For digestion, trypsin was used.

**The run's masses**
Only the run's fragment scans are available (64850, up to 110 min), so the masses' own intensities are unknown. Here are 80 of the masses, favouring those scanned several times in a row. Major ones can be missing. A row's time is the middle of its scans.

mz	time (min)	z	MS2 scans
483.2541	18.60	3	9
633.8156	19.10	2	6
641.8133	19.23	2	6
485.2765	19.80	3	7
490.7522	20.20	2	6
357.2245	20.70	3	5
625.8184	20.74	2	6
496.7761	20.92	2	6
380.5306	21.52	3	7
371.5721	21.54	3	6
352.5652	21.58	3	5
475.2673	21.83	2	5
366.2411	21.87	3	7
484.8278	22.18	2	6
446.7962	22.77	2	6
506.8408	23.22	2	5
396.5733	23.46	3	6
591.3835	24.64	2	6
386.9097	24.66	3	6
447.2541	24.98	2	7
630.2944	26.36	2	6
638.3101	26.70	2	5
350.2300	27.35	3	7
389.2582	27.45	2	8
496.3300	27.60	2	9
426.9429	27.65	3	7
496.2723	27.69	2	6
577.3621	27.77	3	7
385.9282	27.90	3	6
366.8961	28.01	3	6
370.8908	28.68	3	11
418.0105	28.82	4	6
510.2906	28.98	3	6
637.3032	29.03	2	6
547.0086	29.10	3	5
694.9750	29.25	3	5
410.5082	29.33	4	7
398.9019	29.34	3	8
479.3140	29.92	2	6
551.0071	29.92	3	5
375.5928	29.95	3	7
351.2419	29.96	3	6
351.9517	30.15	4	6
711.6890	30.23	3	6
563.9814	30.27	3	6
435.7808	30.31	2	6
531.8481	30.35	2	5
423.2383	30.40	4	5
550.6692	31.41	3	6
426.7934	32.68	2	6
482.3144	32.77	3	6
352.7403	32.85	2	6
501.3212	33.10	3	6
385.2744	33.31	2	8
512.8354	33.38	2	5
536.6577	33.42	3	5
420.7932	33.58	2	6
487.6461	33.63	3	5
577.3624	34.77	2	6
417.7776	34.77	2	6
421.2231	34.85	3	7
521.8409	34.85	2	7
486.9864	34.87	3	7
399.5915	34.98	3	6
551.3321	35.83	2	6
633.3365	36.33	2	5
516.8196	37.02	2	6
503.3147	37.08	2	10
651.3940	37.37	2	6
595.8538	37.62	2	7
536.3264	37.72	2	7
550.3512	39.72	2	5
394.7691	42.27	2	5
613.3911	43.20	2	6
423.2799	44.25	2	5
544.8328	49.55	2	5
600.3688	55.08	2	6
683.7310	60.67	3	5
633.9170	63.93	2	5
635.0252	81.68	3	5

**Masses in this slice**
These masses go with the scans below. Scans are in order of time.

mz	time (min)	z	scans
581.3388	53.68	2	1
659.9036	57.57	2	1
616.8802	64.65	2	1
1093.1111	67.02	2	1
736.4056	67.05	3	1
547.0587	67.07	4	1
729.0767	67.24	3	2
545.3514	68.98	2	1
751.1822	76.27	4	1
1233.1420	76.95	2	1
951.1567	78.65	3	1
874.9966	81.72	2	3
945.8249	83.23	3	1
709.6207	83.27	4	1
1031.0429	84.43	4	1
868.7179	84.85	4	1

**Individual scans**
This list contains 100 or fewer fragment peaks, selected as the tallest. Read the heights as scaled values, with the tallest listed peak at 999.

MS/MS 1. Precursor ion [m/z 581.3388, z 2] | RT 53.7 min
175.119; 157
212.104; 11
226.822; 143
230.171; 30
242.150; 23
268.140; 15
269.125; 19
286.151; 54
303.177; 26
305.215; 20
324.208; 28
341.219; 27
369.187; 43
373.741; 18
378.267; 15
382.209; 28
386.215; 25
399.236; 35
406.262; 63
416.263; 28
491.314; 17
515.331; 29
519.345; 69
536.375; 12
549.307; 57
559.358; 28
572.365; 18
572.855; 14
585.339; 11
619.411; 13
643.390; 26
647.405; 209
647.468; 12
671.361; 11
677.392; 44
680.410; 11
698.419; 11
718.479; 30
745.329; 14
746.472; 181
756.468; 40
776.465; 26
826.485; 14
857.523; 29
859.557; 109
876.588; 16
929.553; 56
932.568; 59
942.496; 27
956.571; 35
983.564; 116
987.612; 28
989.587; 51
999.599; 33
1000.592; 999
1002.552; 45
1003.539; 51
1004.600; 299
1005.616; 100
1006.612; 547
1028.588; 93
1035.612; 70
Peak identities: -
Match: no peptide assigned
A peptide near this m/z would explain some peaks: (+304.21)-TIQVLQR, 2+, precursor 581.37. Ions: 175.119 = y1, 303.177 = y2, 416.263 = y3, 515.331 = y4, 519.345 = b2, 643.390 = y5, 647.405 = b3, 746.472 = b4, 756.468 = y6, 859.557 = b5, 987.612 = b6

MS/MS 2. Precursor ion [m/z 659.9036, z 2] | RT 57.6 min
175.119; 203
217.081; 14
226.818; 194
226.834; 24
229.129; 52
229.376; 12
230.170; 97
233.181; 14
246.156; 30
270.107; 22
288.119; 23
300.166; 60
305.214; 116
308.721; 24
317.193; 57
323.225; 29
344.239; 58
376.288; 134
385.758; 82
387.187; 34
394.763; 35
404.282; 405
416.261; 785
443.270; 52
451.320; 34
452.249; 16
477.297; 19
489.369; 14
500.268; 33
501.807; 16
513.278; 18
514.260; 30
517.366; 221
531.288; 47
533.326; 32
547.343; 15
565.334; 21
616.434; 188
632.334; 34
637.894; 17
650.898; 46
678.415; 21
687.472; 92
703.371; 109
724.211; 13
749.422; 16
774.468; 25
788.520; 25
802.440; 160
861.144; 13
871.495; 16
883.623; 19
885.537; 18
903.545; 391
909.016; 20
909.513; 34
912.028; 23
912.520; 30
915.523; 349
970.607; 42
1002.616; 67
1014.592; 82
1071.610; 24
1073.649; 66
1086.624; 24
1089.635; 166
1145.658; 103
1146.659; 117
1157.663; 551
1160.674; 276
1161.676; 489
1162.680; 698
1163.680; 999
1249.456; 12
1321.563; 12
Peak identities: 416.261 = y4, 404.282 = b1, 903.545 = b6, 915.523 = y9, 517.366 = b2, 175.119 = y1, 616.434 = b3, 802.440 = y8, 376.288 = a1, 305.214 = cleaved tag, 703.371 = y7, 687.472 = b4, 1002.616 = b7, 1073.649 = b8, 300.166 = y3-NH3, 317.193 = y3, 229.129 = y2-NH3, 531.288 = y5, 650.898 = precursor-H2O^2, 387.187 = VATD internal, 632.334 = y6, 246.156 = y2, 514.260 = y5-NH3, 788.520 = b5, 288.119 = ATD internal, 270.107 = ATD-H2O internal, 513.278 = y5-H2O, 885.537 = b6-H2O, 489.369 = a2, 217.081 = TD internal
Match: (+304.21)-VIVATDVAAR
Confidence in the match: 50%
Lower-ranked matches: (+304.21)-VLVATDVAAR [50%]
Mass alone cannot separate the I and L versions.

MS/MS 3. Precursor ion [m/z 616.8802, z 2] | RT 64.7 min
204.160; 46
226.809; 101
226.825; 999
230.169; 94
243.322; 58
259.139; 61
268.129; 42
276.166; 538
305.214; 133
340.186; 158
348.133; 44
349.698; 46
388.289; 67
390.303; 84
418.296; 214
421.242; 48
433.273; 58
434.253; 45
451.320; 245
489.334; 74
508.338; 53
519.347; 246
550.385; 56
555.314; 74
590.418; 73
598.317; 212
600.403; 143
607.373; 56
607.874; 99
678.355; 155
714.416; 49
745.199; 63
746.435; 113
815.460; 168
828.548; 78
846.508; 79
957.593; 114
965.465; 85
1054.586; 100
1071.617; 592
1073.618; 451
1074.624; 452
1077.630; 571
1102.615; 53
Peak identities: 276.166 = y2, 519.347 = b2, 418.296 = b1, 598.317 = y5-NH3, 815.460 = y7, 340.186 = PLE internal, 600.403 = b3-H2O, 305.214 = cleaved tag, 957.593 = b6, 607.874 = precursor-H2O^2, 390.303 = a1, 828.548 = b5, 590.418 = a3, 259.139 = y2-NH3, 714.416 = y6
Match: (+304.21)-LTVPLETR
Confidence in the match: 95%

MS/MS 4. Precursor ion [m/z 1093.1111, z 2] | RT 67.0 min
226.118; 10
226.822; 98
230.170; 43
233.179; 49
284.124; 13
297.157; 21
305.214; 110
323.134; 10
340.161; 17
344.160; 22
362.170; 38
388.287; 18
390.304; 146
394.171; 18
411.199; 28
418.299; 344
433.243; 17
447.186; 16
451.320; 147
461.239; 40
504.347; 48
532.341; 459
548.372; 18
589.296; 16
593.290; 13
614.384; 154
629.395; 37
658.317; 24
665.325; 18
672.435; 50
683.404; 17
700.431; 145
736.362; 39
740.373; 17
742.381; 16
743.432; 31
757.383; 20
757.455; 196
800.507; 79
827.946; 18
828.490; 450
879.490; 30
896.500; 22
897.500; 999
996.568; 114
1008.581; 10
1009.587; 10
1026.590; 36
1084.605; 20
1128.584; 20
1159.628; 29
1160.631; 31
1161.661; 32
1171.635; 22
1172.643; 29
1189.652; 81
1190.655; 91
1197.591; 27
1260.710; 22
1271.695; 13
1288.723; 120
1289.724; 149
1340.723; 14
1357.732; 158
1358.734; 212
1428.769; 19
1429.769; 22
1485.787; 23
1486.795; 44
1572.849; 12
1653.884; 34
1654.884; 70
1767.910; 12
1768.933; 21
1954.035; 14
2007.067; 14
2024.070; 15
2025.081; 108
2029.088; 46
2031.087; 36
Peak identities: 897.500 = y5, 532.341 = b2, 828.490 = b6, 418.299 = b1, 1358.734 = y9 M+1, 757.455 = b5, 1357.732 = y9, 614.384 = y2, 1289.724 = b10 M+1, 451.320 = y1, 390.304 = a1, 700.431 = b4, 1288.723 = b10, 996.568 = y6, 305.214 = cleaved tag, 1190.655 = b9 M+1, 1189.652 = b9, 672.435 = a4, 504.347 = a2, 461.239 = PTYV internal, 362.170 = PTY internal, 629.395 = b3, 1026.590 = b8, 1653.884 = y13, 1161.661 = a9, 1160.631 = y7 M+1, 743.432 = y3, 879.490 = y5-H2O, 1159.628 = y7, 1172.643 = b9-H2O M+1, 1485.787 = y11, 344.160 = PTY-H2O internal, 1429.769 = y10 M+1, 1171.635 = b9-H2O, 297.157 = PAGA internal, 1084.605 = precursor-NH3^2, 1428.769 = y10, 340.161 = NPAG internal, 683.404 = b4-NH3, 447.186 = PGEY internal, 1271.695 = b10-NH3, 284.124 = PGE internal, 1767.910 = y14, 1009.587 = b8-H2O M+1, 1008.581 = b8-H2O, 226.118 = PAG internal
Match: (+304.21)-INPAGAPTYVPGEYK(+304.21)
Confidence in the match: 99%

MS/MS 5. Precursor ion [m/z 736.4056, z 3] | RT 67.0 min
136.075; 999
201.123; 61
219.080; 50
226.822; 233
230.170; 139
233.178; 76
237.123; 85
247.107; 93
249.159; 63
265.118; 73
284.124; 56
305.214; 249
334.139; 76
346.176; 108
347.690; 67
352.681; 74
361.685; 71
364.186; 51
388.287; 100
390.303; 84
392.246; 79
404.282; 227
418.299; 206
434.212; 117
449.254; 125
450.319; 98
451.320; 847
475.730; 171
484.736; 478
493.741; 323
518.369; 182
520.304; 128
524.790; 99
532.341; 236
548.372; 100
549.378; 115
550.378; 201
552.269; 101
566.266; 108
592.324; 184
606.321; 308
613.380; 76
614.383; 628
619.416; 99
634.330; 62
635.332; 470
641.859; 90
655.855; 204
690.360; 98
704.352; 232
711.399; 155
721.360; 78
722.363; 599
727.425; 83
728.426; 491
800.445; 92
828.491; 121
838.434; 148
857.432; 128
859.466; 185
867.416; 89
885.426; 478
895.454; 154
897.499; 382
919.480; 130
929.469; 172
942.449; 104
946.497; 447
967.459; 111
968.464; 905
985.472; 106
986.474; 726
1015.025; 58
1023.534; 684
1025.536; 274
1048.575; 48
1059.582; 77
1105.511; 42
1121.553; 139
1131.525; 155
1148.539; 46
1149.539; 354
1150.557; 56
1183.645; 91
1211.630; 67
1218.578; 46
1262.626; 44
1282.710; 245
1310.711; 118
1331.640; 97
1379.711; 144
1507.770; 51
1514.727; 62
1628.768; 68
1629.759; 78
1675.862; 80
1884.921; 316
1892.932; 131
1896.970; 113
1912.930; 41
Peak identities: -
Match: not identified

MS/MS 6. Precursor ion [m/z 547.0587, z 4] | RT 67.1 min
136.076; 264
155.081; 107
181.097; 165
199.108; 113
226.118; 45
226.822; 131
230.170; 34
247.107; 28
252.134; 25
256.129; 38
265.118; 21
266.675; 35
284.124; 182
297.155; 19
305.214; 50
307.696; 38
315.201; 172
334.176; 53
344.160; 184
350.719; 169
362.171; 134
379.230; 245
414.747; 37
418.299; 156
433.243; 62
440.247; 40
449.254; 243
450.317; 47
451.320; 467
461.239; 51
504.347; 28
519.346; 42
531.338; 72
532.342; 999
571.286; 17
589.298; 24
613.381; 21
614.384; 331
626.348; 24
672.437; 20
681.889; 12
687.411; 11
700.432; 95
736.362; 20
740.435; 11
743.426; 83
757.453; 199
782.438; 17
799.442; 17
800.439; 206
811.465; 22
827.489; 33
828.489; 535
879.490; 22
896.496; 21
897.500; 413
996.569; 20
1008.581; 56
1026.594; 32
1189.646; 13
Same neutral mass as scan 4, in a different charge state and at about the same time. Shared peaks include scan 4's b6, b8, b9, y1, y2, y3, y5 and y6.
Peak identities: 532.342 = b2, 828.489 = b6, 451.320 = y1, 897.500 = y5, 614.384 = y2, 136.076 = imm. Y, 449.254 = y5^2, 757.453 = b5, 344.160 = PTY-H2O internal, 284.124 = PGE internal, 181.097 = PT-H2O internal, 418.299 = b1, 362.171 = PTY internal, 199.108 = PT internal, 155.081 = PG internal, 700.432 = b4, 743.426 = y3, 1008.581 = b8-H2O, 461.239 = PTYV internal, 305.214 = cleaved tag, 226.118 = PAG internal, 440.247 = y5-H2O^2, 307.696 = y2^2, 1026.594 = b8, 504.347 = a2, 247.107 = TY-H2O internal, 879.490 = y5-H2O, 811.465 = b6-NH3, 265.118 = TY internal, 996.569 = y6, 672.437 = a4, 297.155 = PAGA internal, 782.438 = y4-H2O, 1189.646 = b9
Match: (+304.21)-INPAGAPTYVPGEYK(+304.21)
Confidence in the match: 99%

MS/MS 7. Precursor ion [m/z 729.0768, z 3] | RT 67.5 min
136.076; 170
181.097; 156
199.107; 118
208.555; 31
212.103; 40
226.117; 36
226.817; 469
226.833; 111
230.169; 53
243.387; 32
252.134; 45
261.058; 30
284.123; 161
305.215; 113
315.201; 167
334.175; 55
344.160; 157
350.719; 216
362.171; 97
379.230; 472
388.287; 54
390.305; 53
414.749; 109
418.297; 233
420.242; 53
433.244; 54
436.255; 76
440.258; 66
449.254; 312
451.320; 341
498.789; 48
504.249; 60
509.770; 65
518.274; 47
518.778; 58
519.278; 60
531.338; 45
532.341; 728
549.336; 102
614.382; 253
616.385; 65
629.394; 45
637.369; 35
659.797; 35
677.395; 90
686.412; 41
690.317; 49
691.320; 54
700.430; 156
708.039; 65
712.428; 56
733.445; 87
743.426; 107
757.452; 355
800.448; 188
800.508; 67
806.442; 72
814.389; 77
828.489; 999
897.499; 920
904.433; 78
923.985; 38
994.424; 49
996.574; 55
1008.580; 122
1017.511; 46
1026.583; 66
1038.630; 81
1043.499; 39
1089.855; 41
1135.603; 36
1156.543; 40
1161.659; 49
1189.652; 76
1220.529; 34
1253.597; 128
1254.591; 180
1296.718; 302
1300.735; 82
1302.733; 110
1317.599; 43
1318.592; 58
Same neutral mass as scan 4, in a different charge state and at about the same time. Recurring here: scan 4's b6, b8, b9, y1, y2, y3, y5 and y6.
Peak identities: 828.489 = b6, 897.499 = y5, 532.341 = b2, 757.452 = b5, 451.320 = y1, 449.254 = y5^2, 614.382 = y2, 418.297 = b1, 800.448 = y4, 136.076 = imm. Y, 284.123 = PGE internal, 344.160 = PTY-H2O internal, 181.097 = PT-H2O internal, 700.430 = b4, 1008.580 = b8-H2O, 199.107 = PT internal, 305.215 = cleaved tag, 743.426 = y3, 362.171 = PTY internal, 1189.652 = b9, 1026.583 = b8, 996.574 = y6, 390.305 = a1, 1161.659 = a9, 498.789 = y6^2, 629.394 = b3, 212.103 = NP internal, 226.117 = PAG internal
Match: (+304.21)-INPAGAPTYVPGEYK(+304.21)
Confidence in the match: 99%

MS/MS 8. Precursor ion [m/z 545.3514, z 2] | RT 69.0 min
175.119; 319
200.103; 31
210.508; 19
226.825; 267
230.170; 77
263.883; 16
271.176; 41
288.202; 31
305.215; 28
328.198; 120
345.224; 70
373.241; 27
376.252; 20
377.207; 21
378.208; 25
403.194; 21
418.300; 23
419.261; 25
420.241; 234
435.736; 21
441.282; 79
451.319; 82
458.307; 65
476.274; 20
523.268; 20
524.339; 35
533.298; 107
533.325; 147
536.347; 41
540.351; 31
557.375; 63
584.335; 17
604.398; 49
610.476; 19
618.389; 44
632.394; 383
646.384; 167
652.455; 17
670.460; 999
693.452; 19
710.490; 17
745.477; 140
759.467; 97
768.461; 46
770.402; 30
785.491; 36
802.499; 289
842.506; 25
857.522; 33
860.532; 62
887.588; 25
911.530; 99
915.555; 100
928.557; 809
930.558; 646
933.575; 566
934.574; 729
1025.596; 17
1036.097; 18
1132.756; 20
Peak identities: 670.460 = y6, 632.394 = b3, 175.119 = y1, 802.499 = b5, 420.241 = b1, 533.325 = b2, 745.477 = b4, 328.198 = y3-NH3, 441.282 = y4-NH3, 345.224 = y3, 458.307 = y4, 557.375 = y5, 604.398 = a3, 536.347 = precursor-H2O^2, 271.176 = y2-NH3, 540.351 = y5-NH3, 288.202 = y2, 305.215 = cleaved tag
Match: (+304.21)-DIVLGLR
Confidence in the match: 99%

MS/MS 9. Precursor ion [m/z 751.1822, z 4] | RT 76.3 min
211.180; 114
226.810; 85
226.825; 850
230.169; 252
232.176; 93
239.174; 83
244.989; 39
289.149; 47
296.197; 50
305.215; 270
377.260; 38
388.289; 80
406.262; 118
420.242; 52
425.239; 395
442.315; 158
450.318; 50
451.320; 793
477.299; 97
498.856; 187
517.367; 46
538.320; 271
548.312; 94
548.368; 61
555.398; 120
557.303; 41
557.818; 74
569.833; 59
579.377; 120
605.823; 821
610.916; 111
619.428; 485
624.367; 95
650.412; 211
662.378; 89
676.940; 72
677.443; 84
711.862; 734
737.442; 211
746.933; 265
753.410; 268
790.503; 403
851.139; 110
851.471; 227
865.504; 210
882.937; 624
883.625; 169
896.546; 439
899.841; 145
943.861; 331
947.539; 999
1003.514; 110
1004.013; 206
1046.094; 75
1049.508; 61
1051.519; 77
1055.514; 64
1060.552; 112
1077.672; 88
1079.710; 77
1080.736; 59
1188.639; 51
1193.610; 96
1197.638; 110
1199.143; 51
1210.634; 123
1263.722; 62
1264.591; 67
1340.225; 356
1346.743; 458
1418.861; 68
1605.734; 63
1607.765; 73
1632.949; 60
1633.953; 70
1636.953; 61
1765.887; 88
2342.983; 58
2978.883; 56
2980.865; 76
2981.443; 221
Peak identities: 605.823 = b8^2, 451.320 = y1, 711.862 = b10^2, 882.937 = b13^2, 619.428 = y5^2, 896.546 = y10^2, 790.503 = y8^2, 305.215 = cleaved tag, 753.410 = b4, 746.933 = precursor-NH3^4, 851.471 = b17^3 M+1, 1004.013 = b15^2 M+1, 498.856 = y3^2, 883.625 = y2, 442.315 = y2^2, 1210.634 = b8, 555.398 = y4^2, 406.262 = b1, 610.916 = y5-NH3^2, 851.139 = b17^3, 1003.514 = b15^2, 477.299 = b2, 1193.610 = b8-NH3, 624.367 = b3, 548.312 = b7^2, 677.443 = y6^2 M+1, 676.940 = y6^2
Match: (+304.21)-TAFEVSRDPDNLDQLLK(+304.21)K(+304.21)
Confidence in the match: 99%

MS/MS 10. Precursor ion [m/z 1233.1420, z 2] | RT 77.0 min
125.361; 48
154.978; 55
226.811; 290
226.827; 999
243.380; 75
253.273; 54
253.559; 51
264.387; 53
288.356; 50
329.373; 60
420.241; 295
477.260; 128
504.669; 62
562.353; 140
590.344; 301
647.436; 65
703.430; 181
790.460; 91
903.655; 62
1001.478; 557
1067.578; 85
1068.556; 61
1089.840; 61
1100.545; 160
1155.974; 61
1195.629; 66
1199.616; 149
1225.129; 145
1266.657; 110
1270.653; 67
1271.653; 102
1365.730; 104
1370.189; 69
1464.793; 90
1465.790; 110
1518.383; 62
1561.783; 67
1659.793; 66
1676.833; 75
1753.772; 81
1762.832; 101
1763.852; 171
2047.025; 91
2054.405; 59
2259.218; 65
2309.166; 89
Peak identities: 1001.478 = y9, 590.344 = b3, 420.241 = b1, 703.430 = b4, 1100.545 = y10, 1199.616 = y11, 562.353 = a3, 477.260 = b2, 1465.790 = b11 M+1, 1266.657 = b9, 1365.730 = b10, 1271.653 = y12 M+1, 1762.832 = y16, 790.460 = b5, 1464.793 = b11, 1067.578 = b7, 1561.783 = y14, 1270.653 = y12, 1195.629 = b8
Match: (+304.21)-DGIISNYQAVVPSTWNSGPR
Confidence in the match: 99%

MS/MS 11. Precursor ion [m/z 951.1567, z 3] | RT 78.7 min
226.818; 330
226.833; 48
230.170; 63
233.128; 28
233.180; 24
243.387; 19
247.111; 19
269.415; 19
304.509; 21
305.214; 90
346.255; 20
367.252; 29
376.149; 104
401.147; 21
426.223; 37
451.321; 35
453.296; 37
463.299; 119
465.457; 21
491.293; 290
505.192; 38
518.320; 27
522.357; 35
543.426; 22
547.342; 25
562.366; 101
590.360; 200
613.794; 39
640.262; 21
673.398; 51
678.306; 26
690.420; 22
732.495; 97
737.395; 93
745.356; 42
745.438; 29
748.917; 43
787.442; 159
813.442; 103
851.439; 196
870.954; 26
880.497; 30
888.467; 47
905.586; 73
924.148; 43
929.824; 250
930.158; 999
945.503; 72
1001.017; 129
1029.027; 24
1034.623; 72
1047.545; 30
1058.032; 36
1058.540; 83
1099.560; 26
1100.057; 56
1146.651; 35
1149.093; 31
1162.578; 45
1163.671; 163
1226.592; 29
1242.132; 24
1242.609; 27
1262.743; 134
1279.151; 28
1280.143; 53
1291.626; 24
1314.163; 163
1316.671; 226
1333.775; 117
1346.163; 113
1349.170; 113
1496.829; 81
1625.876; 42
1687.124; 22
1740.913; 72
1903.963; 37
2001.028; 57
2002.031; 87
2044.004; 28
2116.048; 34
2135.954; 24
Peak identities: 491.293 = b1, 929.824 = precursor-CH4SO^3, 590.360 = b2, 851.439 = b4, 1163.671 = y7, 787.442 = b4-CH4SO, 1262.743 = y8, 1001.017 = y14^2, 463.299 = a1, 1333.775 = y9, 376.149 = PYD internal, 813.442 = y11^2, 562.366 = a2, 737.395 = b3, 305.214 = cleaved tag, 2002.031 = y14 M+1, 1058.540 = y15^2 M+1, 1496.829 = y10, 905.586 = y5, 1740.913 = y12, 1034.623 = y6, 2001.028 = y14, 673.398 = b3-CH4SO, 1162.578 = b7-CH4SO, 748.917 = y10^2, 1625.876 = y11, 505.192 = PYDE internal, 453.296 = y5^2, 1903.963 = y13, 1058.032 = y15^2, 1146.651 = y7-NH3, 1226.592 = b7, 870.954 = y12^2, 1291.626 = b8-CH4SO
Match: (+304.21)-WVM(+15.99)NPYDEYAVEEANK(+304.21)LR
Confidence in the match: 99%

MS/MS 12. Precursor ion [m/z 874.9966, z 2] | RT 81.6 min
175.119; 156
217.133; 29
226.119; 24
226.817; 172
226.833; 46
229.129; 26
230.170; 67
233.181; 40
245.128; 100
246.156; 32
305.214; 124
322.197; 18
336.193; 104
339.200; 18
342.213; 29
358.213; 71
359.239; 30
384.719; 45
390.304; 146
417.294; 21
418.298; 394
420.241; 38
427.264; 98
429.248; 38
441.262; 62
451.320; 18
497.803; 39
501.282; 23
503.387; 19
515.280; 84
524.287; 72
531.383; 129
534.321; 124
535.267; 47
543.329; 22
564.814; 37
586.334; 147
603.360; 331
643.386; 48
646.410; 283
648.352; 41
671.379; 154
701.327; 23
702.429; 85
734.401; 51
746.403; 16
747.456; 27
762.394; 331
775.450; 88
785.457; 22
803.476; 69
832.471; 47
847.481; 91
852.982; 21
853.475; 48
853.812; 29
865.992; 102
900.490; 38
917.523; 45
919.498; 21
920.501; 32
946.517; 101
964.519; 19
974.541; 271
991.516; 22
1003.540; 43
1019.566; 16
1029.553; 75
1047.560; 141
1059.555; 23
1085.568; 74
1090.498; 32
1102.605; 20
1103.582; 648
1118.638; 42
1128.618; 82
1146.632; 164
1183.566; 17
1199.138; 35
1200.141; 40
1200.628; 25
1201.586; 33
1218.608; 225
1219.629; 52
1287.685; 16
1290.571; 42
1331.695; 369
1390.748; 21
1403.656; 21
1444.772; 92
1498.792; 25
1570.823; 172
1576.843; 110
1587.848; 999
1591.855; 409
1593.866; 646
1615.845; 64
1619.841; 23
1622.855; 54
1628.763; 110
Peak identities: 1103.582 = y10, 418.298 = b1, 1331.695 = y12, 603.360 = y5, 646.410 = b3, 974.541 = y9, 1218.608 = y11, 1146.632 = b8, 175.119 = y1, 586.334 = y5-NH3, 390.304 = a1, 1047.560 = b7, 531.383 = b2, 305.214 = cleaved tag, 865.992 = precursor-H2O^2, 946.517 = b6, 245.128 = PF internal, 775.450 = b4, 702.429 = y6, 1128.618 = b8-H2O, 1029.553 = b7-H2O, 1085.568 = y10-H2O, 358.213 = PFI internal, 803.476 = y7, 832.471 = b5, 917.523 = y8, 1118.638 = a8, 429.248 = PFIA internal, 900.490 = y8-NH3, 1201.586 = y11-NH3, 246.156 = y2, 359.239 = y3, 342.213 = y3-NH3, 217.133 = PF-CO internal, 747.456 = a4, 229.129 = y2-NH3, 1390.748 = b10, 503.387 = a2, 1019.566 = a7
Match: (+304.21)-LLDEGNTVPFIAR
Confidence in the match: 99%
Likely co-fragmented peptide: (+304.21)-TQHPLLPGAIAEFNQYEFSR, 3+, precursor 874.79. Ions: 534.321 = b2, 671.379 = b3, 701.327 = y5, 1090.498 = y8, 1290.571 = y10, 1403.656 = y11, 1628.763 = y14

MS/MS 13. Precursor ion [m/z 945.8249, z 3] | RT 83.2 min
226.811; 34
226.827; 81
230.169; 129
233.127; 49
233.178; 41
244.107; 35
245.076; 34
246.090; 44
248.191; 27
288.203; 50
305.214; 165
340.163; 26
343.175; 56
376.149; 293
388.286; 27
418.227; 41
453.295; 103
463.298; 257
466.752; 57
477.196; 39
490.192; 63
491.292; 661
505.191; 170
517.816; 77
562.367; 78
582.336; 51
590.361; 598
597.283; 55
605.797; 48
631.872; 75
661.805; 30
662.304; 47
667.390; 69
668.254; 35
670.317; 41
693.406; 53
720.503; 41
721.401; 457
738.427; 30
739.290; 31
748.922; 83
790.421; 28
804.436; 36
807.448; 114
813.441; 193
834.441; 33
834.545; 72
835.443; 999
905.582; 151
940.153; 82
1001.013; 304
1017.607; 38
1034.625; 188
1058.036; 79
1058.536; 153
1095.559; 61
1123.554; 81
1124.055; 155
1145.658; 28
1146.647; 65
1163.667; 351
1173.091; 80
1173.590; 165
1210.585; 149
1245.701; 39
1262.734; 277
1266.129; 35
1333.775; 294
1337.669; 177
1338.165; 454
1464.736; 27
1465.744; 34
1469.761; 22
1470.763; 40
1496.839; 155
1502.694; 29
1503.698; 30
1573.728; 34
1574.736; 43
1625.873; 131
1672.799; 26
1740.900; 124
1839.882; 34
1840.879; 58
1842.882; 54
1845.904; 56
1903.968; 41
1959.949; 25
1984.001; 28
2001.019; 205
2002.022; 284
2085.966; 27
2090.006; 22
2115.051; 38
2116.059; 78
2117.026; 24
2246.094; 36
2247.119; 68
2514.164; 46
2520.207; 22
Compared with scan 11, this peptide measures about 16.00 Da lighter. Shared peaks include scan 11's y10^2, y11, y11^2, y12, y13, y14, y14^2 and y15^2. Shifted by that mass: that scan's b3 to 721.401, b4 to 835.443, b7 to 1210.585.
Peak identities: 835.443 = b4, 491.292 = b1, 590.361 = b2, 721.401 = b3, 1163.667 = y7, 1001.013 = y14^2, 1333.775 = y9, 376.149 = PYD internal, 2002.022 = y14 M+1, 1262.734 = y8, 463.298 = a1, 2001.019 = y14, 813.441 = y11^2, 1034.625 = y6, 505.191 = PYDE internal, 1173.590 = y17^2 M+1, 305.214 = cleaved tag, 1124.055 = y16^2 M+1, 1496.839 = y10, 1058.536 = y15^2 M+1, 905.582 = y5, 1210.585 = b7, 1625.873 = y11, 1740.900 = y12, 807.448 = a4, 453.295 = y5^2, 748.922 = y10^2, 940.153 = precursor-NH3^3, 1123.554 = y16^2, 1173.091 = y17^2, 1058.036 = y15^2, 562.367 = a2, 2116.059 = y15 M+1, 517.816 = y6^2, 631.872 = y8^2, 834.545 = y4, 667.390 = y9^2, 1146.647 = y7-NH3, 490.192 = NPYD internal, 1095.559 = b6, 693.406 = a3, 582.336 = y7^2, 288.203 = y2, 246.090 = MN internal, 1574.736 = b10 M+1, 1903.968 = y13, 720.503 = y3, 1245.701 = y8-NH3, 2115.051 = y15, 1017.607 = y6-NH3, 2246.094 = y16, 804.436 = y11-H2O^2, 668.254 = PYDEY internal, 1266.129 = b16-NH3^2, 245.076 = DE internal, 1573.728 = b10, 739.290 = PYDEYA internal, 1503.698 = b9 M+1, 1502.694 = b9, 1145.658 = y7-H2O, 1984.001 = y14-NH3, 1672.799 = b11
Match: (+304.21)-WVMNPYDEYAVEEANK(+304.21)LR
Confidence in the match: 99%

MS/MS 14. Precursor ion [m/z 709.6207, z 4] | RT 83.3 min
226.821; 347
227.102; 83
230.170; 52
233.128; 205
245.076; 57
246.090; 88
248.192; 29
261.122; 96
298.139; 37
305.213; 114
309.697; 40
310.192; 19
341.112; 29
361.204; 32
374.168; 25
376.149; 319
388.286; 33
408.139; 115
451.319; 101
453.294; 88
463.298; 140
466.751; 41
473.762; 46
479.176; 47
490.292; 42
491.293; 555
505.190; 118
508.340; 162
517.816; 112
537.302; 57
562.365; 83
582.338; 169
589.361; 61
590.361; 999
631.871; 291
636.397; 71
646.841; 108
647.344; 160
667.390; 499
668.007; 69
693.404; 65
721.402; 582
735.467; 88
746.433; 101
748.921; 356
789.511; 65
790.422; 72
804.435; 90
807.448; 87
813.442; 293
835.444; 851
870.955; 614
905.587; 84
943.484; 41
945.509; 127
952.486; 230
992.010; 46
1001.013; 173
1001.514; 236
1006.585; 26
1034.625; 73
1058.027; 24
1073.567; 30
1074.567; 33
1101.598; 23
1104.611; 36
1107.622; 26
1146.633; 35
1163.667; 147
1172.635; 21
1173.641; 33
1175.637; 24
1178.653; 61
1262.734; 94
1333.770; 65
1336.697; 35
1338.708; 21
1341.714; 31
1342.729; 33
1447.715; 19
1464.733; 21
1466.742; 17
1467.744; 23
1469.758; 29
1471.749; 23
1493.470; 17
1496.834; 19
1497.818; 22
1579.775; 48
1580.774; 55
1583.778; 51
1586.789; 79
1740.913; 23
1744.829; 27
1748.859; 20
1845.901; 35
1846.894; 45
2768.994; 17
The same neutral mass as scan 13, at another charge and at about the same time. Recurring here: that scan's y9, y9^2, y10, y10^2, y11^2, y12, y14^2 and y15^2.
Peak identities: 590.361 = b2, 835.444 = b4, 870.955 = y12^2, 721.402 = b3, 491.293 = b1, 667.390 = y9^2, 748.921 = y10^2, 376.149 = PYD internal, 813.442 = y11^2, 631.871 = y8^2, 1001.514 = y14^2 M+1, 952.486 = y13^2, 233.128 = PY-CO internal, 1001.013 = y14^2, 582.338 = y7^2, 1163.667 = y7, 463.298 = a1, 505.190 = PYDE internal, 408.139 = YDE internal, 305.213 = cleaved tag, 517.816 = y6^2, 261.122 = PY internal, 1262.734 = y8, 804.435 = y11-H2O^2, 246.090 = MN internal, 453.294 = y5^2, 807.448 = a4, 905.587 = y5, 562.365 = a2, 1034.625 = y6, 1333.770 = y9, 693.404 = a3, 245.076 = DE internal, 479.176 = DEYA internal, 992.010 = y14-H2O^2, 943.484 = y13-H2O^2, 1146.633 = y7-NH3, 1058.027 = y15^2, 1740.913 = y12, 1496.834 = y10
Match: (+304.21)-WVMNPYDEYAVEEANK(+304.21)LR
Confidence in the match: 99%
Likely co-fragmented peptide: (+304.21)-ELAQFLDNGVVQGK(+304.21), 3+, precursor 709.41. Ions: 451.319 = y1, 508.340 = y2, 636.397 = y3, 735.467 = y4, 746.433 = b4, 1006.585 = b6

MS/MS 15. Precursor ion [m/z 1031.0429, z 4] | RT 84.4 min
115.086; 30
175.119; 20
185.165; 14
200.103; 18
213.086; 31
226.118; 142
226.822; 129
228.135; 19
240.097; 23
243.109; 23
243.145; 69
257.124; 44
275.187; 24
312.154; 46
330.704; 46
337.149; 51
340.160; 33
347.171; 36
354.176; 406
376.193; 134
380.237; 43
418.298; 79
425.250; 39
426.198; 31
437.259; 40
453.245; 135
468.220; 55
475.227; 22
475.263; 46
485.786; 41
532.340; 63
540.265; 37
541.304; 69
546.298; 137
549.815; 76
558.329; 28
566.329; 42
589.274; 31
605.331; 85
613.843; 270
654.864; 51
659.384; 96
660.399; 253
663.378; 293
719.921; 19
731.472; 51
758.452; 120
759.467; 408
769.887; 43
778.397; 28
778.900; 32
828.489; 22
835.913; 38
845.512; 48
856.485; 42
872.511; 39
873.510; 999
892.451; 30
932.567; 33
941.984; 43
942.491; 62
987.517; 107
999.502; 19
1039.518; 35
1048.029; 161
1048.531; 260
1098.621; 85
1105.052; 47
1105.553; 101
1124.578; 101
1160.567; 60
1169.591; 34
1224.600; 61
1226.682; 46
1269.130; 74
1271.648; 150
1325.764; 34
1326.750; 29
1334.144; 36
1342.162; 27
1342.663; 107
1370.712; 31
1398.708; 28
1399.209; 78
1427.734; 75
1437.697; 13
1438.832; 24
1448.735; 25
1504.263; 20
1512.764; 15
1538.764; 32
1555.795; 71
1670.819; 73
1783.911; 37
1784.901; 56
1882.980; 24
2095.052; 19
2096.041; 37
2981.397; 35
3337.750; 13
Peak identities: 873.510 = b5, 759.467 = b4, 354.176 = PQQ internal, 1048.531 = y19^2 M+1, 660.399 = b3, 1048.029 = y19^2, 1271.648 = y11, 226.118 = PQ internal, 546.298 = y5, 453.245 = PQQV internal, 376.193 = y3, 758.452 = y7, 987.517 = y9, 1124.578 = y10, 1105.553 = y20^2 M+1, 659.384 = y6, 1098.621 = b7, 418.298 = b1, 1399.209 = y25^2 M+1, 1427.734 = y13, 1670.819 = y15, 1555.795 = y14, 532.340 = b2, 942.491 = y17^2 M+1, 1224.600 = y22-NH3^2, 1160.567 = y21-NH3^2, 1784.901 = y16 M+1, 468.220 = NPQQ internal, 731.472 = a4, 845.512 = a5, 1105.052 = y20^2, 1226.682 = b8, 312.154 = PDV internal, 475.263 = y4, 257.124 = QQ internal, 941.984 = y17^2, 769.887 = y14-NH3^2, 566.329 = PQQVI internal, 856.485 = b5-NH3, 835.913 = y15^2, 540.265 = PDVID internal, 1783.911 = y16, 2096.041 = y19 M+1, 347.171 = FAQ internal, 1039.518 = y19-NH3^2, 340.160 = NPQ internal, 1538.764 = y14-NH3, 778.900 = y14^2 M+1, 213.086 = PD internal, 426.198 = NPDV internal, 1370.712 = y12, 892.451 = y16^2, 1398.708 = y25^2, 778.397 = y14^2, 1342.162 = y24^2, 1438.832 = b10, 1882.980 = y17, 243.109 = NQ internal, 475.227 = FAQQ internal, 175.119 = y1, 2095.052 = y19, 999.502 = y18^2, 228.135 = QV internal, 200.103 = AQ internal
Match: (+304.21)-LNQVNPQQVIFAQQNPDVIDQGVFHNDVIAVSNR
Confidence in the match: 99%

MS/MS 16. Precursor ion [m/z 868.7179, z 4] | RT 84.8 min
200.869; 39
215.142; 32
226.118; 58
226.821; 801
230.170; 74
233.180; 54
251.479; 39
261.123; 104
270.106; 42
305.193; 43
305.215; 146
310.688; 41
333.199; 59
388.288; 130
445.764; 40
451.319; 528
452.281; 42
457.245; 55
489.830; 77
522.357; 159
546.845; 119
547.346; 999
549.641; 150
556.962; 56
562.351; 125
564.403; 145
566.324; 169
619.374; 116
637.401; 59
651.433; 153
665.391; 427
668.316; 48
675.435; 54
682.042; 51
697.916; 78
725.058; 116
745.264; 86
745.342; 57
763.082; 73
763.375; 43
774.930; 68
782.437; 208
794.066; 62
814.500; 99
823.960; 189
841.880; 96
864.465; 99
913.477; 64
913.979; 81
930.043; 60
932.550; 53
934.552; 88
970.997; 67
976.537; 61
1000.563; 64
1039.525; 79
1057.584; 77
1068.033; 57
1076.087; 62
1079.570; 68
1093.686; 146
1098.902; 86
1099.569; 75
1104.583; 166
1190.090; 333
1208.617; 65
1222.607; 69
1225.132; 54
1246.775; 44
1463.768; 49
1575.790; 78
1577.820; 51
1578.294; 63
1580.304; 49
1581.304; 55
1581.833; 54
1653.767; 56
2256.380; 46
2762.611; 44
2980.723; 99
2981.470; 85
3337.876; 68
Peak identities: -
Match: no confident match

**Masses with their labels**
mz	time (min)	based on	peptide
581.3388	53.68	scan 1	unknown
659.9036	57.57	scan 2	(+304.21)-VIVATDVAAR (I or L uncertain)
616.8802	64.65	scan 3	(+304.21)-LTVPLETR
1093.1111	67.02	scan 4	(+304.21)-INPAGAPTYVPGEYK(+304.21)
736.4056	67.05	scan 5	unknown
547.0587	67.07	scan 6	(+304.21)-INPAGAPTYVPGEYK(+304.21)
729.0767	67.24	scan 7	(+304.21)-INPAGAPTYVPGEYK(+304.21)
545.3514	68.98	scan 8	(+304.21)-DIVLGLR
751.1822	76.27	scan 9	(+304.21)-TAFEVSRDPDNLDQLLK(+304.21)K(+304.21)
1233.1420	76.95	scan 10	(+304.21)-DGIISNYQAVVPSTWNSGPR
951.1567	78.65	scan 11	(+304.21)-WVM(+15.99)NPYDEYAVEEANK(+304.21)LR
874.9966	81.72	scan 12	(+304.21)-LLDEGNTVPFIAR
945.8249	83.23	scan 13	(+304.21)-WVMNPYDEYAVEEANK(+304.21)LR
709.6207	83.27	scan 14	(+304.21)-WVMNPYDEYAVEEANK(+304.21)LR
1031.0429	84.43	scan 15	(+304.21)-LNQVNPQQVIFAQQNPDVIDQGVFHNDVIAVSNR
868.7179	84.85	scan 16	unknown